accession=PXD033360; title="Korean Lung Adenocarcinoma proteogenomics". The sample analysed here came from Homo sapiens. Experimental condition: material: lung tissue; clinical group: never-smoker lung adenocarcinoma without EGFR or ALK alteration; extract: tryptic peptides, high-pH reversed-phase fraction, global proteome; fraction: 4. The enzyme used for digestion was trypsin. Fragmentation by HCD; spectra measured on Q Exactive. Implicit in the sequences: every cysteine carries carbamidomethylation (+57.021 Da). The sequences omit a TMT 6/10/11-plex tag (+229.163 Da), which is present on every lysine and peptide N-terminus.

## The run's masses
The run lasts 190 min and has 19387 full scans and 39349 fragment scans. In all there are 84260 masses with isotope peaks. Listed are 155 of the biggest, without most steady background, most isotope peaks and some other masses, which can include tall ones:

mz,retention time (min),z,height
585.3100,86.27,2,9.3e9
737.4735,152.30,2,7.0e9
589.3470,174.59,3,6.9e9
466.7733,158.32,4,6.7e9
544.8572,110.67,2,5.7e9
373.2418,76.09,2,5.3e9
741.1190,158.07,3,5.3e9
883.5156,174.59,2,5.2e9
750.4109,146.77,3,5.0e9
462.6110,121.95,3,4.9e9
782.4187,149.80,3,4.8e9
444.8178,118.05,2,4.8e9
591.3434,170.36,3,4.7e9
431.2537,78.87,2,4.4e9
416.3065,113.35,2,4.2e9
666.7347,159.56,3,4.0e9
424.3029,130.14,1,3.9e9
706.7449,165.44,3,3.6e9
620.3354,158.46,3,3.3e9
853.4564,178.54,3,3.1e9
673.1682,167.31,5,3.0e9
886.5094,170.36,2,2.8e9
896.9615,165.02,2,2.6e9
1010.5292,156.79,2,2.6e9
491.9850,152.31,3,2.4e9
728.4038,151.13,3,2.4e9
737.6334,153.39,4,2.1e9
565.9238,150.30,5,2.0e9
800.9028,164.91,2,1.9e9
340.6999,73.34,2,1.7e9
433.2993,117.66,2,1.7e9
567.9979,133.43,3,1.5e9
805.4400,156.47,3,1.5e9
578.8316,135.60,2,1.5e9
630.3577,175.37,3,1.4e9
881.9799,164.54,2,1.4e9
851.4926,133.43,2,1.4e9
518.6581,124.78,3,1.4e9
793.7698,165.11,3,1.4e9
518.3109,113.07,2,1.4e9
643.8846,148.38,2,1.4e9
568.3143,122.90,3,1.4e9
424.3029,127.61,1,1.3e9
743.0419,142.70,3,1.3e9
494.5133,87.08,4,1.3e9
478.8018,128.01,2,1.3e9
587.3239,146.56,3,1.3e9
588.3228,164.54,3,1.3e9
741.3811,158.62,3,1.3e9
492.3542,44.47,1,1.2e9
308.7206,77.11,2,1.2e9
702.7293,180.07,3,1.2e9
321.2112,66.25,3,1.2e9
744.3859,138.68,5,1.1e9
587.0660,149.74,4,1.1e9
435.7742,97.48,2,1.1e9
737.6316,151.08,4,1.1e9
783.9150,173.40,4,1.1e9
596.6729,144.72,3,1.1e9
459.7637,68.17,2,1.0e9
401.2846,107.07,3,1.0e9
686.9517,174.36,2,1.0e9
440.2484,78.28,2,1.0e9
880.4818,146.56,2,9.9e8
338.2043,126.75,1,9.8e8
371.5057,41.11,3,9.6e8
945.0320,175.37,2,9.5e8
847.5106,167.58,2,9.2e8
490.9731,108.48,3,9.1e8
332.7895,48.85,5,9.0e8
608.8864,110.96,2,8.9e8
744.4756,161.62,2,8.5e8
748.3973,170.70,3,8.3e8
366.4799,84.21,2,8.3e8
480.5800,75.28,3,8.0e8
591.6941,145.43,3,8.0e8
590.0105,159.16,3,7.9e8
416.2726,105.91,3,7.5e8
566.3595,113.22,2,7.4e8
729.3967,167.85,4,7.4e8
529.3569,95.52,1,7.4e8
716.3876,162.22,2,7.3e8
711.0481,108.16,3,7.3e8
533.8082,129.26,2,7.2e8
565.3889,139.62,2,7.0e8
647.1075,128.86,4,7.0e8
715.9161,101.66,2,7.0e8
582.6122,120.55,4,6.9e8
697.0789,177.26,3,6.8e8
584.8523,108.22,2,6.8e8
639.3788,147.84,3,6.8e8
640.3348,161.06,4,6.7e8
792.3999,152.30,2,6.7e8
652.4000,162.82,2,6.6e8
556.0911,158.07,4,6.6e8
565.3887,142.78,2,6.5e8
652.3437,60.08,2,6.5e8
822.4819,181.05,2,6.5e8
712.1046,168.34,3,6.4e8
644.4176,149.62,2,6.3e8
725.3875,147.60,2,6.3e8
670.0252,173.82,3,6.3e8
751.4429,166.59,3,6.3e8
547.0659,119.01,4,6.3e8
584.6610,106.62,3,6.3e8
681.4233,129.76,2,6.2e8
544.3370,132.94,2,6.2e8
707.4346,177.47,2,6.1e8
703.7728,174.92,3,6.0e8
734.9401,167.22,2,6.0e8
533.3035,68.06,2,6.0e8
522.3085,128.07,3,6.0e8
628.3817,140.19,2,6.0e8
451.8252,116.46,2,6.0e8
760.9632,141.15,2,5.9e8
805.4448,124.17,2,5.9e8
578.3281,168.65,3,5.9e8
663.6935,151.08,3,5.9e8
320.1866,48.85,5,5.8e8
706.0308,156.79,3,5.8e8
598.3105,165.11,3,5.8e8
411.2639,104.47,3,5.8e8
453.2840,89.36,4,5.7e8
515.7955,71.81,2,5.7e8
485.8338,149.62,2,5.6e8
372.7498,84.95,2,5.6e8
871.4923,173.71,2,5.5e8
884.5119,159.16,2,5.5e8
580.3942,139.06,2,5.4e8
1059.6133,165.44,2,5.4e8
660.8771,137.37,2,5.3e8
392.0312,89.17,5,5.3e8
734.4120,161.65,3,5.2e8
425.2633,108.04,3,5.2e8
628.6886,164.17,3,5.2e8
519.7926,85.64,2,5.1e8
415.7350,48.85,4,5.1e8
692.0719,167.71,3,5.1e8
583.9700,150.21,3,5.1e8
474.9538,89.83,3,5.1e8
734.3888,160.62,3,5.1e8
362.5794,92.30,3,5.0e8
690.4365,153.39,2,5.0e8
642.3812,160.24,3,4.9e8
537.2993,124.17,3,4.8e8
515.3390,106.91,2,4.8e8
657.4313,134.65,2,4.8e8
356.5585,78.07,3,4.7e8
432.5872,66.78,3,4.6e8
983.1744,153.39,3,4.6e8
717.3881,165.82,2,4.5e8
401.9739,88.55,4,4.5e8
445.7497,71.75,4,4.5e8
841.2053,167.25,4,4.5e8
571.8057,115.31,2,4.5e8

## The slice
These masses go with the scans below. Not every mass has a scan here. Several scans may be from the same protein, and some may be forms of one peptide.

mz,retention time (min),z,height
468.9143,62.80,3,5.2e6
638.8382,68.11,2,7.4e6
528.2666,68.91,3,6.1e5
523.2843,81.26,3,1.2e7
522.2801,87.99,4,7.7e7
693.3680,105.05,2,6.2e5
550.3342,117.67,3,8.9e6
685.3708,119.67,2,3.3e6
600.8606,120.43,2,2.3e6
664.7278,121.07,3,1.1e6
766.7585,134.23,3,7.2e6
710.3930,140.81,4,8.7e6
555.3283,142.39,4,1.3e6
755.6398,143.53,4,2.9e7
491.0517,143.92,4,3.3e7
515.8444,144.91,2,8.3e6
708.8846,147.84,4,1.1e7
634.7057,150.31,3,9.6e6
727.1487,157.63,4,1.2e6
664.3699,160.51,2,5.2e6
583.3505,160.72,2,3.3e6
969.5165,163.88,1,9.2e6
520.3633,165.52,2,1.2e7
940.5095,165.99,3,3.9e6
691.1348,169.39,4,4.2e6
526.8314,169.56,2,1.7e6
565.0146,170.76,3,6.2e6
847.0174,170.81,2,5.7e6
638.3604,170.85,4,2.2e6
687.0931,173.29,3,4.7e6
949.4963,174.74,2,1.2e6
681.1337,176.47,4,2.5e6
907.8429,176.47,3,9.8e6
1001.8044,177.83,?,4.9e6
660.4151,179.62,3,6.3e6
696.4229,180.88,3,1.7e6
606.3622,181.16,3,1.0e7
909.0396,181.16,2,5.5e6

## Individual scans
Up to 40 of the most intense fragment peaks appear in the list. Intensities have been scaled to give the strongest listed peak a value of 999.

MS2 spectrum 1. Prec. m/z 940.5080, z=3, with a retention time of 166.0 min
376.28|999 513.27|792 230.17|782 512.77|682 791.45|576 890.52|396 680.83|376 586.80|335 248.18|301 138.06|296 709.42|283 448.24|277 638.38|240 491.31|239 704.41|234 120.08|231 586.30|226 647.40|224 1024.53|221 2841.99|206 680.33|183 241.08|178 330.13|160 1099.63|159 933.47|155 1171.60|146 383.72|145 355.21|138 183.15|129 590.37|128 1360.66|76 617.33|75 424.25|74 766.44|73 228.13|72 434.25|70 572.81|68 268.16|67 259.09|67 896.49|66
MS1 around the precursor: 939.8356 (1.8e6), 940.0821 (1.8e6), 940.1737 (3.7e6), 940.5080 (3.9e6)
Annotated peaks: 376.28 is y1 +K; 491.31 is y2 +D; 590.37 is y3 +V; 647.40 is y4 +G; 704.41 is y5 +G; 791.45 is y6 +S; 890.52 is y7 +V; 424.25 is b2 +GH; 638.38 is b4 +TL; 709.42 is b5 +A; 355.21 is b5 2+; 766.44 is b6 +G; 383.72 is b6 2+; 448.24 is b7 2+ +E; 1024.53 is b8 +E; 512.77 is b8 2+; 1171.60 is b9 +F; 586.30 is b9 2+; 680.33 is b11 2+ +MG; 1099.63 is y9-H2O; 228.13 is internal NL; 241.08 is internal EE-H2O; 259.09 is internal EE; 120.08 is Imm-F; 230.17 is intact tag; 513.27 is b8 2+ 13C; 586.80 is b9 2+ 13C; 680.83 is b11 2+ 13C
Assignment: GHTLAGEEFMGLGLGNLVSGGVDK with an M+3 precursor
ID confidence: almost certain, 98%
Also possible: none
From: Brefeldin A-inhibited guanine nucleotide-exchange protein 2 (ARFGEF2, Q9Y6D5)

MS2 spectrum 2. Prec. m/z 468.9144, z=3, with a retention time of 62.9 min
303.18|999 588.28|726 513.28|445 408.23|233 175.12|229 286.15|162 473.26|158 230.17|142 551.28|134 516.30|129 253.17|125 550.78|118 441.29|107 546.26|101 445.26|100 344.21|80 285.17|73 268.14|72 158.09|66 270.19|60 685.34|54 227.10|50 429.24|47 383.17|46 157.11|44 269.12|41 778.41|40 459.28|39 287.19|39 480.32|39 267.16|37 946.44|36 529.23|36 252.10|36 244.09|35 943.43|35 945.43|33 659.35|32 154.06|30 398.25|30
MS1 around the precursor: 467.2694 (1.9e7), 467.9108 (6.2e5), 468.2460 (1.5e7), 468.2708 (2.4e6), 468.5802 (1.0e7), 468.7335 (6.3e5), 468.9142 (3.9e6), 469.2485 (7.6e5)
Annotated peaks: 175.12 is y1 +R; 303.18 is y2 +Q; 546.26 is y4 +QD; 408.23 is y6 2+ +LR; 287.19 is b1 +G; 344.21 is b2 +G; 473.26 is b3 +E; 588.28 is b4 +D; 429.24 is b6 2+ +LR; 550.78 is b8 2+ +QD; 157.11 is y1-H2O; 158.09 is y1-NH3; 285.17 is y2-H2O; 286.15 is y2-NH3; 529.23 is y4-NH3; 685.34 is y5-NH3; 445.26 is a3; 244.09 is internal QD; 270.19 is internal LR; 398.25 is internal LRQ; 513.28 is internal DLRQ; 230.17 is intact tag; 551.28 is b8 2+ 13C
Assignment: GGEDLRQDQR with an M+2 precursor
ID confidence: almost certain, 99%
Also possible: none
From: DNA-dependent protein kinase catalytic subunit (PRKDC, P78527)

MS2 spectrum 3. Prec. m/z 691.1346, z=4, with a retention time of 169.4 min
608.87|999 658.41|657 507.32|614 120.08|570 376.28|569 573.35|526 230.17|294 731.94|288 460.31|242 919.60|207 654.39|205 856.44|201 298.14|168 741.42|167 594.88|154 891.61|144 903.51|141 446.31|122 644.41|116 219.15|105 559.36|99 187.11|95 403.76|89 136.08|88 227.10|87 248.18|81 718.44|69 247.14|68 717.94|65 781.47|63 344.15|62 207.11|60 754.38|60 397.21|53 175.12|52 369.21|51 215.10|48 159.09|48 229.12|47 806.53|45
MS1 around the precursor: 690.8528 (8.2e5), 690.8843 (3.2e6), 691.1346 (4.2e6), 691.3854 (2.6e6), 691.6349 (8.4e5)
Annotated peaks: 376.28 is y1 +K; 507.32 is y2 +M; 654.39 is y3 +F; 741.42 is y4 +S; 856.44 is y5 +D; 806.53 is b5; 403.76 is b5 2+; 919.60 is b6 +I; 460.31 is b6 2+; 573.35 is b8 2+ +PE; 608.87 is b9 2+ +A; 658.41 is b10 2+ +V; 731.94 is b11 2+ +F; 781.47 is b12 2+ +V; 903.51 is b14 2+ +ED; 891.61 is a6; 187.11 is internal DV-CO; 215.10 is internal DV; 219.15 is internal VF-CO; 227.10 is internal PE; 229.12 is internal VE; 247.14 is internal VF; 298.14 is internal PEA; 344.15 is internal VED; 397.21 is internal GIPE; 120.08 is Imm-F; 230.17 is intact tag
Assignment: RLHLGIPEAVFVEDVDSFMK with an M+1 precursor
ID confidence: almost certain, 99%
Also possible: none
From: Prefoldin subunit 3 (VBP1, P61758)

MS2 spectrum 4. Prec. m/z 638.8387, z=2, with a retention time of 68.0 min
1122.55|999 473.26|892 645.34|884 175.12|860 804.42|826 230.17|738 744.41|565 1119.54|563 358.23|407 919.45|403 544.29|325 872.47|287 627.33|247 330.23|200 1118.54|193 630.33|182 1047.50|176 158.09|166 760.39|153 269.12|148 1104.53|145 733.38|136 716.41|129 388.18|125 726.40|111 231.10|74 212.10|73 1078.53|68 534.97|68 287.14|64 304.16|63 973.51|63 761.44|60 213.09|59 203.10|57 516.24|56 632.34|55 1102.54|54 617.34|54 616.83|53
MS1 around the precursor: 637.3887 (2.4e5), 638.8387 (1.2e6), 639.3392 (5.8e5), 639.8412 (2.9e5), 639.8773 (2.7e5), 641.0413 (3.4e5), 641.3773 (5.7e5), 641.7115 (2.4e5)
Annotated peaks: 175.12 is y1 +R; 304.16 is y2 +E; 632.34 is y5 +VQT; 733.38 is y6 +T; 804.42 is y7 +A; 919.45 is y8 +D; 358.23 is b1 +Q; 473.26 is b2 +D; 544.29 is b3 +A; 645.34 is b4 +T; 744.41 is b5 +V; 872.47 is b6 +Q; 973.51 is b7 +T; 158.09 is y1-NH3; 287.14 is y2-NH3; 388.18 is y3-NH3; 516.24 is y4-NH3; 627.33 is b4-H2O; 726.40 is b5-H2O; 330.23 is a1; 716.41 is a5; 630.33 is precursor-NH3 2+; 203.10 is internal TE-CO; 213.09 is internal TE-H2O; 231.10 is internal TE; 230.17 is intact tag
Assignment: QDATVQTER
ID confidence: almost certain, 99%
Also possible: none
From: TP53-binding protein 1 (TP53BP1, Q12888)

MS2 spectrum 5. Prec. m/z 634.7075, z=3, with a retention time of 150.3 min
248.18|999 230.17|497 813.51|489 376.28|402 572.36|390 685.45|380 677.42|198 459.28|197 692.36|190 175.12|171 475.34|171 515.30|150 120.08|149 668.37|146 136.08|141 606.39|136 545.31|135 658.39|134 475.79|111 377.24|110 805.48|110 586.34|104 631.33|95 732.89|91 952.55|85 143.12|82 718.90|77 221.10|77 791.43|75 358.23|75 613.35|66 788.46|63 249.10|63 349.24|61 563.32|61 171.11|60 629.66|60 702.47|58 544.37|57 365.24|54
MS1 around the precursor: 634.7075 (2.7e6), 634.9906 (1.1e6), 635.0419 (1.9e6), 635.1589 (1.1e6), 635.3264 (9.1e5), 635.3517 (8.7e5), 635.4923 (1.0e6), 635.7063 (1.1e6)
Annotated peaks: 376.28 is y1 +K; 475.34 is y2 +V; 606.39 is y3 +M; 677.42 is y4 +A; 805.48 is y5 +Q; 952.55 is y6 +F; 545.31 is y7 2+ +H; 358.23 is b1 +Q; 459.28 is b2 +T; 572.36 is b3 +L; 685.45 is b4 +I; 813.51 is b5 +Q; 475.79 is b6 2+ +H; 613.35 is b8 2+ +FQ; 788.46 is y5-NH3; 544.37 is a3; 120.08 is Imm-F; 230.17 is intact tag
Assignment: QTLIQHFQAMVK
ID confidence: almost certain, 99%
Also possible: none
From: Amyloid beta precursor like protein 2 (APLP2, Q06481)

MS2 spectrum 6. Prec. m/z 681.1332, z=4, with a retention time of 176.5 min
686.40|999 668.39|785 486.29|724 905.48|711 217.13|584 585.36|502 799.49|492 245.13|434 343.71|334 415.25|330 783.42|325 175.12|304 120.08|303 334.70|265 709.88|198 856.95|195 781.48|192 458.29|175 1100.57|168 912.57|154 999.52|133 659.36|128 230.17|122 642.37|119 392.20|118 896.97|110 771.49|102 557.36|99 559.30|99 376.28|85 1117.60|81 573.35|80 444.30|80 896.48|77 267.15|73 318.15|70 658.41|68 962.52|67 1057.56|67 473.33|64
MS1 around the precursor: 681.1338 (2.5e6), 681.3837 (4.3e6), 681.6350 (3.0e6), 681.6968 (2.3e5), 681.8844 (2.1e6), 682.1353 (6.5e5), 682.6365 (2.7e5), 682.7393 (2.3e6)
Annotated peaks: 175.12 is y1 +R; 444.30 is y3 +LR; 573.35 is y4 +E; 1117.60 is y10; 559.30 is y10 2+; 659.36 is y12 2+ +SL; 709.88 is y13 2+ +T; 783.42 is y14 2+ +F; 856.95 is y15 2+ +F; 905.48 is y16 2+ +P; 415.25 is b2 +GQ; 486.29 is b3 +A; 585.36 is b4 +V; 686.40 is b5 +T; 799.49 is b6 +L; 912.57 is b7 +L; 999.52 is y9-NH3; 1100.57 is y10-NH3; 896.48 is y16-H2O 2+; 668.39 is b5-H2O; 781.48 is b6-H2O; 458.29 is a3; 557.36 is a4; 658.41 is a5; 771.49 is a6; 217.13 is internal PF-CO; 245.13 is internal PF; 392.20 is internal PFF; 120.08 is Imm-F; 230.17 is intact tag; 896.97 is y16-H2O 2+ 13C
Assignment: GQAVTLLPFFTSLTGGSLEELRR
ID confidence: almost certain, 99%
Also possible: none
From: DNA-dependent protein kinase catalytic subunit (PRKDC, P78527)

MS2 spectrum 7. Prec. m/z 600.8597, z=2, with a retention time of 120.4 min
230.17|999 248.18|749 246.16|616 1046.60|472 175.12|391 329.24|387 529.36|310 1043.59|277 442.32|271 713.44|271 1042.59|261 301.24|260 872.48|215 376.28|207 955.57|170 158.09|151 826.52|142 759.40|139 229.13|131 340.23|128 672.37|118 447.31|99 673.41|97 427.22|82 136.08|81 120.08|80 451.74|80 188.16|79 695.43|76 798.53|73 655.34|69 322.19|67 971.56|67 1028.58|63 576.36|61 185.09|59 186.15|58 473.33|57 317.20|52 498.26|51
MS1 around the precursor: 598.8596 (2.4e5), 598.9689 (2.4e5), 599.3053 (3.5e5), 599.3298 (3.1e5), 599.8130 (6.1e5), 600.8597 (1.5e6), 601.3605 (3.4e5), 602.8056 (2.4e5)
Annotated peaks: 175.12 is y1 +R; 246.16 is y2 +A; 672.37 is y6; 759.40 is y7 +S; 872.48 is y8 +L; 329.24 is b1 +V; 442.32 is b2 +L; 529.36 is b3 +S; 713.44 is b5 +PS; 826.52 is b6 +L; 955.57 is b7 +E; 158.09 is y1-NH3; 229.13 is y2-NH3; 655.34 is y6-NH3; 695.43 is b5-H2O; 301.24 is a1; 798.53 is a6; 185.09 is internal SP; 427.22 is internal PSLE; 498.26 is internal PSLEA; 230.17 is intact tag
Assignment: VLSPSLEAR
ID confidence: almost certain, 99%
Also possible: none
From: ATPase family AAA domain-containing protein 3A (ATAD3A, Q9NVI7) (or a close relative)

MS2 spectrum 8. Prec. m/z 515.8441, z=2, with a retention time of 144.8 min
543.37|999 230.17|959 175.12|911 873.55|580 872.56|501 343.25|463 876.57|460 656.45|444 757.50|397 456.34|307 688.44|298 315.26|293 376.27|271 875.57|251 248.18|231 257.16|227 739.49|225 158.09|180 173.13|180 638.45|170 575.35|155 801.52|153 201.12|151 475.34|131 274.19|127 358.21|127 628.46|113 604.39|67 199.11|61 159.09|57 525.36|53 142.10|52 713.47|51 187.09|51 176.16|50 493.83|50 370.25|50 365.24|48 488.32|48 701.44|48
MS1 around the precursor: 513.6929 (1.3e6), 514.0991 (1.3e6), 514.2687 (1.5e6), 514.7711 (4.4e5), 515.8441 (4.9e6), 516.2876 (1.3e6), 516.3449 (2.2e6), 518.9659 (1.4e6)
Annotated peaks: 175.12 is y1 +R; 274.19 is y2 +V; 488.32 is y4 +IT; 575.35 is y5 +S; 688.44 is y6 +L; 343.25 is b1 +L; 456.34 is b2 +L; 543.37 is b3 +S; 656.45 is b4 +I; 757.50 is b5 +T; 158.09 is y1-NH3; 257.16 is y2-NH3; 358.21 is y3-NH3; 525.36 is b3-H2O; 638.45 is b4-H2O; 739.49 is b5-H2O; 315.26 is a1; 628.46 is a4; 173.13 is internal LS-CO; 201.12 is internal LS; 230.17 is intact tag
Assignment: LLSITVR
ID confidence: almost certain, 99%
Also possible: none
From: DNA-dependent protein kinase catalytic subunit (PRKDC, P78527)

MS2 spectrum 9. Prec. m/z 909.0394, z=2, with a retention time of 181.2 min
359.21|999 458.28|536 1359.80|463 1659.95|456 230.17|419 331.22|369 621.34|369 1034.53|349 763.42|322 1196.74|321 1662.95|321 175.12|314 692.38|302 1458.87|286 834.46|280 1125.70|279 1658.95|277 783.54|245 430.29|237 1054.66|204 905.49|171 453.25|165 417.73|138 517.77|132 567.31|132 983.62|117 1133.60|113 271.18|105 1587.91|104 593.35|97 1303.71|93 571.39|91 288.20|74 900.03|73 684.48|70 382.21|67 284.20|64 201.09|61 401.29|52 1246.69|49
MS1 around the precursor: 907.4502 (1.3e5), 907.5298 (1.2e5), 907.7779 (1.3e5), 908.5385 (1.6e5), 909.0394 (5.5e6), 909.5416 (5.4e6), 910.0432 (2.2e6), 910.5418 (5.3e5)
Annotated peaks: 175.12 is y1 +R; 288.20 is y2 +L; 401.29 is y3 +I; 571.39 is y5 +GL; 684.48 is y6 +L; 783.54 is y7 +V; 983.62 is y9 +AE; 1054.66 is y10 +A; 1125.70 is y11 +A; 1196.74 is y12 +A; 1359.80 is y13 +Y; 1458.87 is y14 +V; 359.21 is b1 +E; 458.28 is b2 +V; 621.34 is b3 +Y; 692.38 is b4 +A; 763.42 is b5 +A; 834.46 is b6 +A; 905.49 is b7 +A; 1034.53 is b8 +E; 1133.60 is b9 +V; 1246.69 is b10 +L; 1303.71 is b11 +G; 271.18 is y2-NH3; 331.22 is a1; 430.29 is a2; 593.35 is a3; 900.03 is precursor-H2O 2+; 201.09 is internal AE; 284.20 is internal LGL; 230.17 is intact tag
Assignment: EVYAAAAEVLGLILR
ID confidence: almost certain, 99%
Also possible: none
From: DNA-dependent protein kinase catalytic subunit (PRKDC, P78527)

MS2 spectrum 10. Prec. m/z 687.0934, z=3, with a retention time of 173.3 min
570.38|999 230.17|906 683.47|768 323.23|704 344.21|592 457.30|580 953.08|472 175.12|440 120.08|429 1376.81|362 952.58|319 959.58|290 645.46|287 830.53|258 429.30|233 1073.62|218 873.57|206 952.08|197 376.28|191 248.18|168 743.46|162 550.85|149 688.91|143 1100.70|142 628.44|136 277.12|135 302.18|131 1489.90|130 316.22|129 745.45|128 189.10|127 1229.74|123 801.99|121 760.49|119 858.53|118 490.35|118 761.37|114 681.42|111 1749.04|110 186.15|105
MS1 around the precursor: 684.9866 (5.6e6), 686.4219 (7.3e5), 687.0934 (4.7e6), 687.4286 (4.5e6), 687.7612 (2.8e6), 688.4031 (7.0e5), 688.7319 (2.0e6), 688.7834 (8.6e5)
Annotated peaks: 175.12 is y1 +R; 645.46 is y3 +LK; 323.23 is y3 2+; 760.49 is y4 +D; 873.57 is y5 +I; 1100.70 is y7 +NL; 550.85 is y7 2+; 1229.74 is y8 +E; 1376.81 is y9 +F; 688.91 is y9 2+; 1489.90 is y10 +I; 745.45 is y10 2+; 801.99 is y11 2+ +L; 858.53 is y12 2+ +L; 344.21 is b1 +N; 457.30 is b2 +L; 570.38 is b3 +L; 683.47 is b4 +I; 830.53 is b5 +F; 959.58 is b6 +E; 1073.62 is b7 +N; 628.44 is y3-NH3; 743.46 is y4-NH3; 316.22 is a1; 429.30 is a2; 681.42 is precursor-NH3 3+; 277.12 is internal FE; 120.08 is Imm-F; 230.17 is intact tag
Assignment: NLLIFENLIDLKR
ID confidence: almost certain, 99%
Also possible: none
From: DNA-dependent protein kinase catalytic subunit (PRKDC, P78527)

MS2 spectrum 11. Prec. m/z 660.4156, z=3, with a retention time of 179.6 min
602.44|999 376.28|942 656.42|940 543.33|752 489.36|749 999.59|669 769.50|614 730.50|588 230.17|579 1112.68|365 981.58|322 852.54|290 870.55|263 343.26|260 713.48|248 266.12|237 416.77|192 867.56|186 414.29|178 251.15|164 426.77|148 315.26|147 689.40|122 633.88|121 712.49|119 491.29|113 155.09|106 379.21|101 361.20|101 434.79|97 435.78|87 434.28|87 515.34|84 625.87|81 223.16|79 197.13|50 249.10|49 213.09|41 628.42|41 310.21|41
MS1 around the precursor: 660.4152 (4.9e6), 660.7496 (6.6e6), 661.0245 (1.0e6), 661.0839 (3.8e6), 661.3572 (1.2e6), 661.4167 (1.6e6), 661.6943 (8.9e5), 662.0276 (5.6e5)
Annotated peaks: 376.28 is y1 +K; 489.36 is y2 +I; 602.44 is y3 +L; 730.50 is y4 +Q; 867.56 is y5 +H; 434.28 is y5 2+; 343.26 is b1 +I; 414.29 is b2 +A; 543.33 is b3 +E; 656.42 is b4 +L; 769.50 is b5 +L; 870.55 is b6 +T; 999.59 is b7 +E; 1112.68 is b8 +L; 689.40 is b10 2+ +HQ; 712.49 is y4-H2O; 713.48 is y4-NH3; 852.54 is b6-H2O; 981.58 is b7-H2O; 315.26 is a1; 515.34 is a3; 628.42 is a4; 223.16 is internal LH-CO; 251.15 is internal LH; 266.12 is internal HQ; 379.21 is internal LHQ; 230.17 is intact tag
Assignment: IAELLTELHQLIK
ID confidence: almost certain, 99%
Also possible: none
From: SAGA-associated factor 29 (SGF29, Q96ES7)

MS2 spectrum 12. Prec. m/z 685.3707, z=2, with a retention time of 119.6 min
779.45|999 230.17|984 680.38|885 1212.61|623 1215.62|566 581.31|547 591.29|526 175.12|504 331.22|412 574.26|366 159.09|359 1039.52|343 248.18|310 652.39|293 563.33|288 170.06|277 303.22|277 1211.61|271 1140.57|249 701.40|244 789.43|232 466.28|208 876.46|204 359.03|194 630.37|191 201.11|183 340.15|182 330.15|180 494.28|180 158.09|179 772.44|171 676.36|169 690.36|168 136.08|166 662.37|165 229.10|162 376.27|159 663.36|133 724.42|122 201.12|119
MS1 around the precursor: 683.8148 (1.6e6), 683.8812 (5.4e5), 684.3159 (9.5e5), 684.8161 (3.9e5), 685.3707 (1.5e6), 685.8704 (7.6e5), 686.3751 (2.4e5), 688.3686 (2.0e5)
Annotated peaks: 175.12 is y1 +R; 591.29 is y5; 690.36 is y6 +V; 789.43 is y7 +V; 876.46 is y8 +S; 1039.52 is y9 +Y; 331.22 is b1 +T; 494.28 is b2 +Y; 581.31 is b3 +S; 680.38 is b4 +V; 779.45 is b5 +V; 158.09 is y1-NH3; 574.26 is y5-NH3; 662.37 is b4-H2O; 303.22 is a1; 466.28 is a2; 652.39 is a4; 676.36 is precursor-H2O 2+; 201.11 is internal PM-CO; 229.10 is internal PM; 330.15 is internal PMT; 136.08 is Imm-Y; 230.17 is intact tag
Assignment: TYSVVPMTSR
ID confidence: almost certain, 99%
Also possible: none
From: DNA-dependent protein kinase catalytic subunit (PRKDC, P78527)

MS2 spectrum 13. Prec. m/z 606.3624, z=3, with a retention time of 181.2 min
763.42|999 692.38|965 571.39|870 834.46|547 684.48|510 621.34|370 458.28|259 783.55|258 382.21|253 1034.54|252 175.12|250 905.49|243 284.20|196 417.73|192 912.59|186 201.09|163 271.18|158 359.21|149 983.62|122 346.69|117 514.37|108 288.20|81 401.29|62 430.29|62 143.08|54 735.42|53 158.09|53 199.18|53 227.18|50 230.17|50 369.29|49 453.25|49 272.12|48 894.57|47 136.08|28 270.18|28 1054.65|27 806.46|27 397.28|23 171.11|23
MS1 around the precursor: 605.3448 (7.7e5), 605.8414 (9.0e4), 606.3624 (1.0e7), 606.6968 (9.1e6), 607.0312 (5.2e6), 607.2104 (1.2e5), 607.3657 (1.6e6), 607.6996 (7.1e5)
Same neutral mass as scan 9, at another charge and at about the same time. The peaks in common include that scan's y1, y2, y3, y5, y6, y7, y9 and y10.
Annotated peaks: 175.12 is y1 +R; 288.20 is y2 +L; 401.29 is y3 +I; 514.37 is y4 +L; 571.39 is y5 +G; 684.48 is y6 +L; 783.55 is y7 +V; 912.59 is y8 +E; 983.62 is y9 +A; 1054.65 is y10 +A; 359.21 is b1 +E; 458.28 is b2 +V; 621.34 is b3 +Y; 692.38 is b4 +A; 763.42 is b5 +A; 834.46 is b6 +A; 905.49 is b7 +A; 1034.54 is b8 +E; 158.09 is y1-NH3; 271.18 is y2-NH3; 894.57 is y8-H2O; 430.29 is a2; 735.42 is a5; 806.46 is a6; 143.08 is internal AA; 171.11 is internal LG; 199.18 is internal LI-CO; 201.09 is internal AE; 227.18 is internal LI; 270.18 is internal VLG; 272.12 is internal AAE; 284.20 is internal LGL; 397.28 is internal LGLI; 136.08 is Imm-Y; 230.17 is intact tag
Assignment: EVYAAAAEVLGLILR
ID confidence: almost certain, 99%
Also possible: none
From: DNA-dependent protein kinase catalytic subunit (PRKDC, P78527)

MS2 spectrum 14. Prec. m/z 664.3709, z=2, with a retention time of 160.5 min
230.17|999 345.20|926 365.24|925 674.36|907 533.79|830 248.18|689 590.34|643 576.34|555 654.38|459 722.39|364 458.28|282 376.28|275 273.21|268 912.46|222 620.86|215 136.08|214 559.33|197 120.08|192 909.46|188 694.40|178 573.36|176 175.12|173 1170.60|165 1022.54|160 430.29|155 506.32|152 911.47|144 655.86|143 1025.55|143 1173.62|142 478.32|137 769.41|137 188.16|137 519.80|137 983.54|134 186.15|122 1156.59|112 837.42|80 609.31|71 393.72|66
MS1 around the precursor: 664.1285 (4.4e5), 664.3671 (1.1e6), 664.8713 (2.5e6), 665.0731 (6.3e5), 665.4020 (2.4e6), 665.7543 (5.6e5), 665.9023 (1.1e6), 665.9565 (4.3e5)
Annotated peaks: 376.28 is y1 +K; 654.38 is y3 +MF; 983.54 is y6 +LES; 345.20 is b1 +D; 458.28 is b2 +L; 674.36 is b4 +ES; 506.32 is y2-NH3; 430.29 is a2; 559.33 is a3; 655.86 is precursor-NH3 2+; 120.08 is Imm-F; 230.17 is intact tag
Assignment: DLESMFK
ID confidence: more likely than not, 75%
Also possible: none
From: EF-hand domain-containing protein D1 (EFHD1, Q9BUP0), if the peptide is right

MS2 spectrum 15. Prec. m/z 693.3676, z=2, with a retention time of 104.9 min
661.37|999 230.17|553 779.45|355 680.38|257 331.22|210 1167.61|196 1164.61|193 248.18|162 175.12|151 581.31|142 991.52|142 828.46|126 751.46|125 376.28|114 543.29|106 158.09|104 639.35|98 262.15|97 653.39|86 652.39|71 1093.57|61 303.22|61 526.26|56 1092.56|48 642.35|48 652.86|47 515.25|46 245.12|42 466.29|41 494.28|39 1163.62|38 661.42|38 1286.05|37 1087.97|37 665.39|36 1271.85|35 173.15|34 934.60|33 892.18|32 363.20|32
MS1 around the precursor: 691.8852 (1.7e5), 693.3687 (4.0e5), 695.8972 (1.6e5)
Compared with scan 12, the neutral mass is about 15.99 Da heavier. The peaks in common include scan 12's b1, b2, b3, b4, b5 and y1.
Annotated peaks: 175.12 is y1 +R; 262.15 is y2 +S; 363.20 is y3 +T; 331.22 is b1 +T; 494.28 is b2 +Y; 581.31 is b3 +S; 680.38 is b4 +V; 779.45 is b5 +V; 158.09 is y1-NH3; 245.12 is y2-NH3; 543.29 is y5-CH4SO; 642.35 is y6-CH4SO; 828.46 is y8-CH4SO; 991.52 is y9-CH4SO; 303.22 is a1; 466.29 is a2; 751.46 is a5; 661.37 is precursor-CH4SO 2+; 230.17 is intact tag
Assignment: TYSVVPM(+15.99)TSR
ID confidence: almost certain, 99%
Also possible: none
From: DNA-dependent protein kinase catalytic subunit (PRKDC, P78527)

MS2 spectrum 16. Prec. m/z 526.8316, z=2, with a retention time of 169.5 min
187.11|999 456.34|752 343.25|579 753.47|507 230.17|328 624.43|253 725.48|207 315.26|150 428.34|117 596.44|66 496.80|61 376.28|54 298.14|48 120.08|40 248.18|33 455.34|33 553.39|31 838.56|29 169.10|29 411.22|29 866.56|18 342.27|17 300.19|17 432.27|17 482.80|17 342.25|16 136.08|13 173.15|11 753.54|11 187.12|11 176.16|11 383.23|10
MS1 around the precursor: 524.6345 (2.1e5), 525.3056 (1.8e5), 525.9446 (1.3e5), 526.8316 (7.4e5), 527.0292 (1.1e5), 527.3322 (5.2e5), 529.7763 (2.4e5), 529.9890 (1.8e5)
Annotated peaks: 187.11 is y2 +PA; 300.19 is y3 +L; 343.25 is b1 +L; 456.34 is b2 +L; 553.39 is b3 +P; 624.43 is b4 +A; 753.47 is b5 +E; 866.56 is b6 +L; 169.10 is y2-H2O; 411.22 is y4-H2O; 315.26 is a1; 428.34 is a2; 596.44 is a4; 725.48 is a5; 838.56 is a6; 298.14 is internal PAE; 230.17 is intact tag
Assignment: LLPAELPA
ID confidence: almost certain, 99%
Also possible: none
From: DNA-dependent protein kinase catalytic subunit (PRKDC, P78527)

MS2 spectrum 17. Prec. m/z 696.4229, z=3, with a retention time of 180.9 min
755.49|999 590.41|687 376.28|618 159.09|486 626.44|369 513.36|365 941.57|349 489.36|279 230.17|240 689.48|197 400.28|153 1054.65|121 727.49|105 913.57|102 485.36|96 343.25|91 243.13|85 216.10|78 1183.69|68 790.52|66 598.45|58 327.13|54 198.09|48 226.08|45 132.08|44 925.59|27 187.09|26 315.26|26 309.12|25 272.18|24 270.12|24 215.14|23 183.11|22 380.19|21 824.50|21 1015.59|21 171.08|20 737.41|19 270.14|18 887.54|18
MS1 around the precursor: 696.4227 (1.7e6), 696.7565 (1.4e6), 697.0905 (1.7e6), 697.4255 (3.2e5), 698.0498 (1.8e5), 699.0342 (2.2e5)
Annotated peaks: 376.28 is y1 +K; 489.36 is y2 +L; 590.41 is y3 +T; 689.48 is y4 +V; 790.52 is y5 +T; 343.25 is b1 +L; 400.28 is b2 +G; 513.36 is b3 +L; 626.44 is b4 +I; 755.49 is b5 +E; 941.57 is b6 +W; 1054.65 is b7 +L; 1183.69 is b8 +E; 887.54 is y6-NH3; 1015.59 is y7-H2O; 315.26 is a1; 485.36 is a3; 598.45 is a4; 727.49 is a5; 913.57 is a6; 198.09 is internal NT-H2O; 215.14 is internal TL; 216.10 is internal NT; 243.13 is internal IE; 159.09 is Imm-W; 230.17 is intact tag
Assignment: LGLIEWLENTVTLK
ID confidence: almost certain, 99%
Also possible: none
From: DNA-dependent protein kinase catalytic subunit (PRKDC, P78527)

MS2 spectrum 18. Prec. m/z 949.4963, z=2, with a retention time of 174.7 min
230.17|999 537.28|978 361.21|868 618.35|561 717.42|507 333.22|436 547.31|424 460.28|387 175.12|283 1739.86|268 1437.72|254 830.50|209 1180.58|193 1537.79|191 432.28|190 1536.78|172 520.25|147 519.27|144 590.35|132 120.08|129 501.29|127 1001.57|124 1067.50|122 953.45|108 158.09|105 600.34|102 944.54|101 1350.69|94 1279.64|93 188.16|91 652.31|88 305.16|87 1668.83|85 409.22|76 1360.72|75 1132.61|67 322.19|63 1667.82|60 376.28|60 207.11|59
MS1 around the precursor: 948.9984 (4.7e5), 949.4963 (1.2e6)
Annotated peaks: 175.12 is y1 +R; 322.19 is y2 +F; 409.22 is y3 +S; 537.28 is y4 +Q; 652.31 is y5 +D; 953.45 is y8 +GML; 1067.50 is y9 +N; 1180.58 is y10 +L; 1279.64 is y11 +V; 1350.69 is y12 +A; 1437.72 is y13 +S; 1536.78 is y14 +V; 361.21 is b1 +M; 460.28 is b2 +V; 547.31 is b3 +S; 618.35 is b4 +A; 717.42 is b5 +V; 830.50 is b6 +L; 944.54 is b7 +N; 1001.57 is b8 +G; 1132.61 is b9 +M; 1360.72 is b11 +LD; 158.09 is y1-NH3; 305.16 is y2-NH3; 519.27 is y4-H2O; 520.25 is y4-NH3; 600.34 is b4-H2O; 333.22 is a1; 432.28 is a2; 590.35 is a4; 120.08 is Imm-F; 230.17 is intact tag; 1537.79 is y14 13C
Assignment: MVSAVLNGMLDQSFR with an M+1 precursor
ID confidence: almost certain, 99%
Also possible: none
From: DNA-dependent protein kinase catalytic subunit (PRKDC, P78527)

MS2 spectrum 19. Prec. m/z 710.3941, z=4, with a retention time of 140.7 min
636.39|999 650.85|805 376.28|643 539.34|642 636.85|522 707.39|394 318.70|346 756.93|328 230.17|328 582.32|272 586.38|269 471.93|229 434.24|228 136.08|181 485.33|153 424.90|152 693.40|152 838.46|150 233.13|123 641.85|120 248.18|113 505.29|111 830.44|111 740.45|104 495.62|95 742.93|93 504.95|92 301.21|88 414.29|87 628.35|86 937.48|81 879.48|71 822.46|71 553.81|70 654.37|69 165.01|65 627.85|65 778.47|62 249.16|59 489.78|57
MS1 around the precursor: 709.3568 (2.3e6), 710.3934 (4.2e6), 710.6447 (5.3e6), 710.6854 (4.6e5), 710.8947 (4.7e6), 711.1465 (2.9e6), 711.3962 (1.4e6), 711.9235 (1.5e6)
Annotated peaks: 376.28 is y1 +K; 539.34 is y2 +Y; 636.39 is y3 +P; 318.70 is y3 2+; 822.46 is y5 +GE; 937.48 is y6 +D; 301.21 is b1 +A; 414.29 is b2 +L; 485.33 is b3 +A; 586.38 is b4 +T; 740.45 is b6 +PG; 489.78 is b8 2+ +HT; 553.81 is b9 2+ +Q; 582.32 is b10 2+ +G; 650.85 is b11 2+ +H; 434.24 is b11 3+; 707.39 is b12 2+ +L; 471.93 is b12 3+; 756.93 is b13 2+ +V; 504.95 is b13 3+; 838.46 is b14 2+ +Y; 641.85 is b11-H2O 2+; 136.08 is Imm-Y; 230.17 is intact tag; 505.29 is b13 3+ 13C
Assignment: ALATPGHTQGHLVYLLDGEPYK
ID confidence: almost certain, 99%
Also possible: none
From: Probable thioesterase PNKD (PNKD, Q8N490)

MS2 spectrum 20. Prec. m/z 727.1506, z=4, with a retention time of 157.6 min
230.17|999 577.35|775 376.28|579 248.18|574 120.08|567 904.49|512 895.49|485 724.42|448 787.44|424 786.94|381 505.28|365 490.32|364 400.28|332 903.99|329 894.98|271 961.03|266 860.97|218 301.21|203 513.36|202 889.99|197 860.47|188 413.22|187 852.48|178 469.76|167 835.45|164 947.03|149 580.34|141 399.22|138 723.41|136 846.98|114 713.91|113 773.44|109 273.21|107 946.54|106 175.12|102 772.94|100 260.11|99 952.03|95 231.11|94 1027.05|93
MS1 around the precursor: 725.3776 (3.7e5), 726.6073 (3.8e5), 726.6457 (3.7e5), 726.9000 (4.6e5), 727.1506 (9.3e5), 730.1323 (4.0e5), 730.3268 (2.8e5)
Annotated peaks: 376.28 is y1 +K; 490.32 is y2 +N; 577.35 is y3 +S; 724.42 is y4 +F; 852.48 is y5 +Q; 301.21 is b1 +A; 400.28 is b2 +V; 513.36 is b3 +I; 580.34 is b8 2+; 786.94 is b12 2+; 860.47 is b13 2+ +F; 903.99 is b14 2+ +S; 835.45 is y5-NH3; 713.91 is b11-H2O 2+; 894.98 is b14-H2O 2+; 273.21 is a1; 260.11 is internal MQ; 120.08 is Imm-F; 230.17 is intact tag; 787.44 is b12 2+ 13C; 860.97 is b13 2+ 13C; 895.49 is b14-H2O 2+ 13C; 904.49 is b14 2+ 13C
Assignment: AVISQFQRPSTQFSLMQFSNK with an M+3 precursor
ID confidence: almost certain, 99%
Also possible: none
From: Integrin alpha-X (ITGAX, P20702)

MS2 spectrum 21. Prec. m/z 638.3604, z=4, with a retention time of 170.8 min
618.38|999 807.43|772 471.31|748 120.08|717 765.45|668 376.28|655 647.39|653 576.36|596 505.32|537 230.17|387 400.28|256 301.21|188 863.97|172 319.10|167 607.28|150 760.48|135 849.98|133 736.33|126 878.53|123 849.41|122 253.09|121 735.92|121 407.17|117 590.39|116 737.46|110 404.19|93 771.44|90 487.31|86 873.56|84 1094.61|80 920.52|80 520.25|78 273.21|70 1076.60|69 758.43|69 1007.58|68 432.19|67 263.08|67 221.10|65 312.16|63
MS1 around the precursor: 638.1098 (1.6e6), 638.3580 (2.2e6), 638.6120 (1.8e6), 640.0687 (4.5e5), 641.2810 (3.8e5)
Annotated peaks: 376.28 is y1 +K; 505.32 is y2 +E; 576.36 is y3 +A; 647.39 is y4 +A; 760.48 is y5 +I; 873.56 is y6 +I; 301.21 is b1 +A; 400.28 is b2 +V; 471.31 is b3 +A; 618.38 is b4 +F; 765.45 is b5 +F; 878.53 is b6 +L; 1007.58 is b7 +E; 1094.61 is b8 +S; 487.31 is y2-H2O; 1076.60 is b8-H2O; 273.21 is a1; 590.39 is a4; 737.46 is a5; 253.09 is internal HD; 120.08 is Imm-F; 230.17 is intact tag
Assignment: AVAFFLESIAM(+15.99)HDIIAAEK
ID confidence: highly likely, 90%
Also possible: none
From: DNA-dependent protein kinase catalytic subunit (PRKDC, P78527)

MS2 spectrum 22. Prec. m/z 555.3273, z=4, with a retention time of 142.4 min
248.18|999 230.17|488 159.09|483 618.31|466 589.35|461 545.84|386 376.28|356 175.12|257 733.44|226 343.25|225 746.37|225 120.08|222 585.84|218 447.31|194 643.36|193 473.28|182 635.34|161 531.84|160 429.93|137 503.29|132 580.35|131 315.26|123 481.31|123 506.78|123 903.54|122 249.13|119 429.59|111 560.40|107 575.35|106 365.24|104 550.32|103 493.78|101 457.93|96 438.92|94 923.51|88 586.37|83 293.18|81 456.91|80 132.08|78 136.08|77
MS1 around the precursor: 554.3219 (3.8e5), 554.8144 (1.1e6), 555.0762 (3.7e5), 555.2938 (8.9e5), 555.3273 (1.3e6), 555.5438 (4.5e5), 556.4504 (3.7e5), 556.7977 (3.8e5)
Annotated peaks: 175.12 is y1 +R; 473.28 is y4 +GLQ; 586.37 is y5 +L; 733.44 is y6 +F; 903.54 is y8 +GI; 481.31 is b4 2+; 545.84 is b5 2+ +E; 589.35 is b6 2+ +S; 438.92 is b7 3+ +H; 457.93 is b8 3+ +G; 580.35 is b6-H2O 2+; 120.08 is Imm-F; 230.17 is intact tag
Assignment: KLFNESHGIFLGLQR with an M+1 precursor
ID confidence: almost certain, 99%
Also possible: none
From: Nuclear pore complex protein Nup85 (NUP85, Q9BW27)

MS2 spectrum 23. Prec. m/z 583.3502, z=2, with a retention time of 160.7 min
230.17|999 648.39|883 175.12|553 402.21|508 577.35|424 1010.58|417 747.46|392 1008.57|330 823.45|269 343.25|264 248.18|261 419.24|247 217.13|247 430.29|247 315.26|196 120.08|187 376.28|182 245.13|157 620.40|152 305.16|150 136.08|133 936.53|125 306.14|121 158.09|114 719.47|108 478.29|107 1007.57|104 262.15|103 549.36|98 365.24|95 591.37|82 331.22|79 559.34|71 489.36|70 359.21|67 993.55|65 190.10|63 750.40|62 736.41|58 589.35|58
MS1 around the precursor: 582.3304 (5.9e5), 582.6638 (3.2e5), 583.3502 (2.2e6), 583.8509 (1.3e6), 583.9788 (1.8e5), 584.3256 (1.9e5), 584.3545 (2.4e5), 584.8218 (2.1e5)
Annotated peaks: 175.12 is y1 +R; 419.24 is y3 +PF; 589.35 is y5 +AV; 736.41 is y6 +F; 823.45 is y7 +S; 343.25 is b1 +L; 430.29 is b2 +S; 577.35 is b3 +F; 648.39 is b4 +A; 747.46 is b5 +V; 158.09 is y1-NH3; 305.16 is y2-NH3; 402.21 is y3-NH3; 559.34 is b3-H2O; 315.26 is a1; 549.36 is a3; 620.40 is a4; 719.47 is a5; 217.13 is internal PF-CO; 245.13 is internal PF; 306.14 is internal SFA; 120.08 is Imm-F; 230.17 is intact tag
Assignment: LSFAVPFR
ID confidence: almost certain, 99%
Also possible: none
From: DNA-dependent protein kinase catalytic subunit (PRKDC, P78527)

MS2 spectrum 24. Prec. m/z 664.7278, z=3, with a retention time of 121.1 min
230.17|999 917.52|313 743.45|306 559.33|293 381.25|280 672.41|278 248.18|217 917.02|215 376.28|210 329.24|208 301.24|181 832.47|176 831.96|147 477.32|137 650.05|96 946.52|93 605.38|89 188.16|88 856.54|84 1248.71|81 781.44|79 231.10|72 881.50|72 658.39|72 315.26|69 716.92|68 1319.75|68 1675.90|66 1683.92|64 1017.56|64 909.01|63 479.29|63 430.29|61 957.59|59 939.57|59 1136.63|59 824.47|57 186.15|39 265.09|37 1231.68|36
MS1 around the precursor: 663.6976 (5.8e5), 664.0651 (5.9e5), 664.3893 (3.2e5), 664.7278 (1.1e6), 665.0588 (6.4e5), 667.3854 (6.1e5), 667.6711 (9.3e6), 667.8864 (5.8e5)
Annotated peaks: 376.28 is y1 +K; 477.32 is y2 +T; 605.38 is y3 +Q; 381.25 is y4 2+ +R; 1248.71 is y9; 1319.75 is y10 +A; 716.92 is y11 2+ +L; 781.44 is y12 2+ +E; 831.96 is y13 2+ +T; 329.24 is b1 +V; 430.29 is b2 +T; 559.33 is b3 +E; 672.41 is b4 +L; 743.45 is b5 +A; 856.54 is b6 +L; 957.59 is b7 +T; 946.52 is y6-NH3; 1017.56 is y7-NH3; 1231.68 is y9-NH3; 939.57 is b7-H2O; 301.24 is a1; 658.39 is precursor-H2O 3+; 231.10 is internal TE; 230.17 is intact tag; 832.47 is y13 2+ 13C
Assignment: VTELALTASDRQTK with an M+1 precursor
ID confidence: highly likely, 90%
Also possible: none
From: DNA-dependent protein kinase catalytic subunit (PRKDC, P78527)

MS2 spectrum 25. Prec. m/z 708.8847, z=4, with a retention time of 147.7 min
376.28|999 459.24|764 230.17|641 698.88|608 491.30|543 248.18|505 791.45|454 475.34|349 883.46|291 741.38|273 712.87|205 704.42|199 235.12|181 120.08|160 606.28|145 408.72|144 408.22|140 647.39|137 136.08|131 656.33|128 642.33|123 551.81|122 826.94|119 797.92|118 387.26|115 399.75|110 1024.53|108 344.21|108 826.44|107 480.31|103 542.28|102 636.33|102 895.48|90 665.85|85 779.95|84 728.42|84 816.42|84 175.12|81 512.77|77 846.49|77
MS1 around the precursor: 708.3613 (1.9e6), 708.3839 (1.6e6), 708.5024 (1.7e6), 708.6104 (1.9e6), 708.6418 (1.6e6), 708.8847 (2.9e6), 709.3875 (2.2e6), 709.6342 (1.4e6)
Annotated peaks: 376.28 is y1 +K; 491.30 is y2 +D; 647.39 is y4 +GV; 704.42 is y5 +G; 791.45 is y6 +S; 895.48 is b7; 1024.53 is b8 +E; 512.77 is b8 2+; 120.08 is Imm-F; 230.17 is intact tag
Assignment: GHTLAGEEFM(+15.99)GLGLGNLVSGGVDK
ID confidence: highly likely, 90%
Also possible: none
From: Brefeldin A-inhibited guanine nucleotide-exchange protein 2 (ARFGEF2, Q9Y6D5)

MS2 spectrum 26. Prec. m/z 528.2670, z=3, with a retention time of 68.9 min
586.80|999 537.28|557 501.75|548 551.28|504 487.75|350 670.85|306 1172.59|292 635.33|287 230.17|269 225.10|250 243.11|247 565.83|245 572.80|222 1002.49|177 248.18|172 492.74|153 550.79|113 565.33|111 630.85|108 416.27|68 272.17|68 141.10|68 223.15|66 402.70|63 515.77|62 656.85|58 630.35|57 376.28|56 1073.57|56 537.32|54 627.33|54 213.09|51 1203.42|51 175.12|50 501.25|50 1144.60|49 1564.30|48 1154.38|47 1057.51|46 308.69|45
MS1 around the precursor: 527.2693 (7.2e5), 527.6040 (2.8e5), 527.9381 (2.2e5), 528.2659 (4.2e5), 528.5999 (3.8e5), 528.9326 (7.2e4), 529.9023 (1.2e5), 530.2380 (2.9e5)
Annotated peaks: 243.11 is y2 +HS; 402.70 is b4 2+; 1002.49 is b6 +PT; 501.75 is b6 2+; 551.28 is b7 2+ +V; 1172.59 is b8 +A; 586.80 is b8 2+; 635.33 is b9 2+ +P; 670.85 is b10 2+ +A; 225.10 is y2-H2O; 627.33 is b3-NH3; 492.74 is b6-H2O 2+; 1144.60 is a8; 230.17 is intact tag
Assignment: ERECPTVAPAHS
ID confidence: almost certain, 99%
Also possible: none
From: LIM and calponin homology domains-containing protein 1 (LIMCH1, Q9UPQ0)

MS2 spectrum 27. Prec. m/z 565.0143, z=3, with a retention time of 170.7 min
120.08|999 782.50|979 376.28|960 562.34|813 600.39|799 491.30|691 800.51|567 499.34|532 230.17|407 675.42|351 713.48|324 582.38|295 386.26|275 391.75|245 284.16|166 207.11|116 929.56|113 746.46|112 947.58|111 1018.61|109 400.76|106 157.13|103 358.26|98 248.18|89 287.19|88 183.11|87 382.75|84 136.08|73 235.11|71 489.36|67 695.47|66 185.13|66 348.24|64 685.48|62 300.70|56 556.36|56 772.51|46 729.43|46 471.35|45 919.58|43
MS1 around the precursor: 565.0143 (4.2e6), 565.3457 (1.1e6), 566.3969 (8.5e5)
Annotated peaks: 376.28 is y1 +K; 491.30 is y2 +D; 562.34 is y3 +A; 675.42 is y4 +L; 746.46 is y5 +A; 287.19 is b1 +G; 386.26 is b2 +V; 499.34 is b3 +L; 600.39 is b4 +T; 713.48 is b5 +L; 800.51 is b6 +S; 947.58 is b7 +F; 1018.61 is b8 +A; 729.43 is y5-NH3; 582.38 is b4-H2O; 695.47 is b5-H2O; 782.50 is b6-H2O; 929.56 is b7-H2O; 358.26 is a2; 471.35 is a3; 685.48 is a5; 772.51 is a6; 919.58 is a7; 157.13 is internal AL-CO; 185.13 is internal AL; 207.11 is internal SF-CO; 235.11 is internal SF; 120.08 is Imm-F; 230.17 is intact tag
Assignment: GVLTLSFALADK
ID confidence: almost certain, 99%
Also possible: none
From: Phosphopentomutase (PGM2, Q96G03)

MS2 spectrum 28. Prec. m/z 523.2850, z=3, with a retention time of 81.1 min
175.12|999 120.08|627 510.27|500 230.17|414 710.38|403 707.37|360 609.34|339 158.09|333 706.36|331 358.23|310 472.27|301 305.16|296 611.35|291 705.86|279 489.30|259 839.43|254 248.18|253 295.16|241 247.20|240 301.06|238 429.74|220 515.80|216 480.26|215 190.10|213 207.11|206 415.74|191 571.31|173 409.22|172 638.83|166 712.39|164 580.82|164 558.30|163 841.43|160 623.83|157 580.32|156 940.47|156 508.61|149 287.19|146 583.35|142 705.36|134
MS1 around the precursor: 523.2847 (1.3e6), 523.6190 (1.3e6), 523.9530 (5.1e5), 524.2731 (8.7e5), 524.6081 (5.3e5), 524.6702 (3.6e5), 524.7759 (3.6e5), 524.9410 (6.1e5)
Annotated peaks: 175.12 is y1 +R; 409.22 is y3 +SF; 510.27 is y4 +T; 609.34 is y5 +V; 710.38 is y6 +T; 839.43 is y7 +E; 940.47 is y8 +T; 287.19 is b1 +G; 358.23 is b2 +A; 472.27 is b3 +N; 429.74 is b6 2+ +RTE; 480.26 is b7 2+ +T; 580.32 is b9 2+ +VT; 623.83 is b10 2+ +S; 158.09 is y1-NH3; 305.16 is y2-NH3; 611.35 is b4-NH3; 712.39 is b5-NH3; 841.43 is b6-NH3; 571.31 is b9-H2O 2+; 120.08 is Imm-F; 230.17 is intact tag; 580.82 is b9 2+ 13C
Assignment: GANRTETVTSFR
ID confidence: almost certain, 99%
Also possible: none
From: DNA-dependent protein kinase catalytic subunit (PRKDC, P78527)

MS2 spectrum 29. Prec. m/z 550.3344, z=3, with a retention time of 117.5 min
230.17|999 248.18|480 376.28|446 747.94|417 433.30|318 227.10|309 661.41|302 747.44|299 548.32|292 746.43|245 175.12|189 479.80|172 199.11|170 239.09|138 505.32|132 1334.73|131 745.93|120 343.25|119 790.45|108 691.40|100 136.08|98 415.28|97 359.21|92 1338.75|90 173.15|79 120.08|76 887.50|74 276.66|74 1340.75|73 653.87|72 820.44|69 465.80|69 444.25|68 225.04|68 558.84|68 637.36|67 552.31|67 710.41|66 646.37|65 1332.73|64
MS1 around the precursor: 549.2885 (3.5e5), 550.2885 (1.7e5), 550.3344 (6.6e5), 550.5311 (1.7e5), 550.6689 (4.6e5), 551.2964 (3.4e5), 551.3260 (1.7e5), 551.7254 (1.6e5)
Annotated peaks: 376.28 is y1 +K; 505.32 is y2 +E; 691.40 is y3 +W; 820.44 is y4 +E; 653.87 is y6 2+ +KE; 343.25 is b1 +L; 415.28 is b3 2+ +KE; 479.80 is b4 2+ +E; 637.36 is b6 2+ +WE; 230.17 is intact tag
Assignment: LKEEWEK
ID confidence: almost certain, 98%
Also possible: none
From: LIM and calponin homology domains-containing protein 1 (LIMCH1, Q9UPQ0)

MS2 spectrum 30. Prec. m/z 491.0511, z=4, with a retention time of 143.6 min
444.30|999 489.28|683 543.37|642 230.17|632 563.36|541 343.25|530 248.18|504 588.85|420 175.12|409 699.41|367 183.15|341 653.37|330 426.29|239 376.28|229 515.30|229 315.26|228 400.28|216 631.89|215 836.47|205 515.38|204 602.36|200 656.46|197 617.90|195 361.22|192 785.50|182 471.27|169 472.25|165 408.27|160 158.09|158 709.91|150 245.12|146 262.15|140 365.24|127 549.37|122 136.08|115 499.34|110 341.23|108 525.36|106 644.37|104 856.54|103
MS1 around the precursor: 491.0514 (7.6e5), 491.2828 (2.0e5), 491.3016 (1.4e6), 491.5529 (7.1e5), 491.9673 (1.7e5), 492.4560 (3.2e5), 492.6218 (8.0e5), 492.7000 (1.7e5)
Annotated peaks: 175.12 is y1 +R; 262.15 is y2 +S; 361.22 is y3 +V; 489.28 is y4 +Q; 602.36 is y5 +I; 699.41 is y6 +P; 836.47 is y7 +H; 588.85 is y10 2+ +ALR; 653.37 is y11 2+ +E; 709.91 is y12 2+ +L; 343.25 is b1 +I; 444.30 is b2 +T; 543.37 is b3 +V; 656.46 is b4 +L; 785.50 is b5 +E; 856.54 is b6 +A; 563.36 is b8 2+ +LR; 631.89 is b9 2+ +H; 158.09 is y1-NH3; 245.12 is y2-NH3; 471.27 is y4-H2O; 472.25 is y4-NH3; 644.37 is y11-H2O 2+; 426.29 is b2-H2O; 525.36 is b3-H2O; 315.26 is a1; 515.38 is a3; 341.23 is internal ALR; 230.17 is intact tag
Assignment: ITVLEALRHPIQVSR
ID confidence: almost certain, 99%
Also possible: none
From: ATPase family AAA domain-containing protein 3A (ATAD3A, Q9NVI7) (or a close relative)

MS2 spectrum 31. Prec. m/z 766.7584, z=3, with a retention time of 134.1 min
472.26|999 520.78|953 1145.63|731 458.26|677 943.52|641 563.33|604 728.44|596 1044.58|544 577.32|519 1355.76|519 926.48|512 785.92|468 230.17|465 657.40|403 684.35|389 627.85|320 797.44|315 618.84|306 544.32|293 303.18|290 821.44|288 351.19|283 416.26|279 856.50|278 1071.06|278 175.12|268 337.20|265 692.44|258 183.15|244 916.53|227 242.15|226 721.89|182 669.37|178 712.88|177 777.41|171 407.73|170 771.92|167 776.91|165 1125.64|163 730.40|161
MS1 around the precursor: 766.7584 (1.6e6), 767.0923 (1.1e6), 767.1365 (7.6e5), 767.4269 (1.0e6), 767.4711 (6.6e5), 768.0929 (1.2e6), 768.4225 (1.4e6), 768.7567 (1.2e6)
Annotated peaks: 175.12 is y1 +R; 303.18 is y3 +AG; 416.26 is y4 +I; 544.32 is y5 +Q; 657.40 is y6 +L; 728.44 is y7 +A; 856.50 is y8 +Q; 943.52 is y9 +S; 1044.58 is y10 +T; 1145.63 is y11 +T; 351.19 is b4 2+; 407.73 is b5 2+ +L; 472.26 is b6 2+ +E; 520.78 is b7 2+ +P; 577.32 is b8 2+ +I; 627.85 is b9 2+ +T; 721.89 is b11 2+ +TS; 785.92 is b12 2+ +Q; 821.44 is b13 2+ +A; 684.35 is b4-NH3; 797.44 is b5-NH3; 926.48 is b6-NH3; 618.84 is b9-H2O 2+; 669.37 is b10-H2O 2+; 712.88 is b11-H2O 2+; 776.91 is b12-H2O 2+; 242.15 is internal LQ; 230.17 is intact tag; 777.41 is b12-H2O 2+ 13C
Assignment: GERELEPITTSQALQIAGR
ID confidence: almost certain, 99%
Also possible: none
From: ATP-dependent RNA helicase SUPV3L1, mitochondrial (SUPV3L1, Q8IYB8)

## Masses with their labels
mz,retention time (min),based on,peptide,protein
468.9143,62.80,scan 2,GGEDLRQDQR with an M+2 precursor,PRKDC
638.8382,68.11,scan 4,QDATVQTER,TP53BP1
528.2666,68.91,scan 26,ERECPTVAPAHS,LIMCH1
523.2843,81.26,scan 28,GANRTETVTSFR,PRKDC
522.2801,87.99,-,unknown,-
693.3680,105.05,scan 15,TYSVVPM(+15.99)TSR,PRKDC
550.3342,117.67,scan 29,LKEEWEK,LIMCH1
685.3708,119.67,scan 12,TYSVVPMTSR,PRKDC
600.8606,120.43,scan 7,VLSPSLEAR,ATAD3A (or a close relative)
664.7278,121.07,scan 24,VTELALTASDRQTK with an M+1 precursor,PRKDC
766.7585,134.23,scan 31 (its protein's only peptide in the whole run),GERELEPITTSQALQIAGR,SUPV3L1 (rests on one peptide)
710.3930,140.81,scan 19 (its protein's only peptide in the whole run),ALATPGHTQGHLVYLLDGEPYK,PNKD (rests on one peptide)
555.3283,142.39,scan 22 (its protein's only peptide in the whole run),KLFNESHGIFLGLQR with an M+1 precursor,NUP85 (rests on one peptide)
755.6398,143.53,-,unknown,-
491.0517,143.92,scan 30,ITVLEALRHPIQVSR,ATAD3A (or a close relative)
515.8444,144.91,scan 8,LLSITVR,PRKDC
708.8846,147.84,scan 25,GHTLAGEEFM(+15.99)GLGLGNLVSGGVDK,ARFGEF2
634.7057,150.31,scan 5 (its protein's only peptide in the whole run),QTLIQHFQAMVK,APLP2 (rests on one peptide)
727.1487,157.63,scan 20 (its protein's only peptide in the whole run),AVISQFQRPSTQFSLMQFSNK with an M+3 precursor,ITGAX (rests on one peptide)
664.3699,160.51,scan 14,DLESMFK (uncertain),"EFHD1, if the peptide is right"
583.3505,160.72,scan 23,LSFAVPFR,PRKDC
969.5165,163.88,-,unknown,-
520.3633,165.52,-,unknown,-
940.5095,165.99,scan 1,GHTLAGEEFMGLGLGNLVSGGVDK with an M+3 precursor,ARFGEF2
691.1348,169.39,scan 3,RLHLGIPEAVFVEDVDSFMK with an M+1 precursor,VBP1
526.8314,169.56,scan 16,LLPAELPA,PRKDC
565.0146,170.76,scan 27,GVLTLSFALADK,PGM2
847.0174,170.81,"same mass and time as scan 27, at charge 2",GVLTLSFALADK,PGM2
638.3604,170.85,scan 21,AVAFFLESIAM(+15.99)HDIIAAEK,PRKDC
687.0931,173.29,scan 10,NLLIFENLIDLKR,PRKDC
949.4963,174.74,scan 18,MVSAVLNGMLDQSFR with an M+1 precursor,PRKDC
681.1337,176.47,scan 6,GQAVTLLPFFTSLTGGSLEELRR,PRKDC
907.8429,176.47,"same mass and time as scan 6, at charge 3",GQAVTLLPFFTSLTGGSLEELRR,PRKDC
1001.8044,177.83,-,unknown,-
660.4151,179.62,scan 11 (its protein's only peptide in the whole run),IAELLTELHQLIK,SGF29 (rests on one peptide)
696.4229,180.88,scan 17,LGLIEWLENTVTLK,PRKDC
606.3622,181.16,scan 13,EVYAAAAEVLGLILR,PRKDC
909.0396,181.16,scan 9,EVYAAAAEVLGLILR,PRKDC

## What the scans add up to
- Scans 2, 6, 8, 9, 10, 12, 13, 15, 16, 17, 18, 21, 23, 24 and 28: 13 peptides of DNA-dependent protein kinase catalytic subunit (PRKDC, P78527). These scans cover residues 669-675, 892-899, 914-927, 1293-1311, 1592-1606, 1690-1712, 1974-1986, 2314-2328, 2900-2907, 3754-3763, 3790-3813 and 3861-3872 of its 4128 residues.
- Scans 7 and 30: 2 peptides of ATPase family AAA domain-containing protein 3A (ATAD3A, Q9NVI7). These scans cover residues 291-305 and 319-327 of its 586 residues. Each could also come from a close relative.
- Scans 26 and 29: 2 peptides of LIM and calponin homology domains-containing protein 1 (LIMCH1, Q9UPQ0). These scans cover residues 574-585 and 799-805 of its 1083 residues.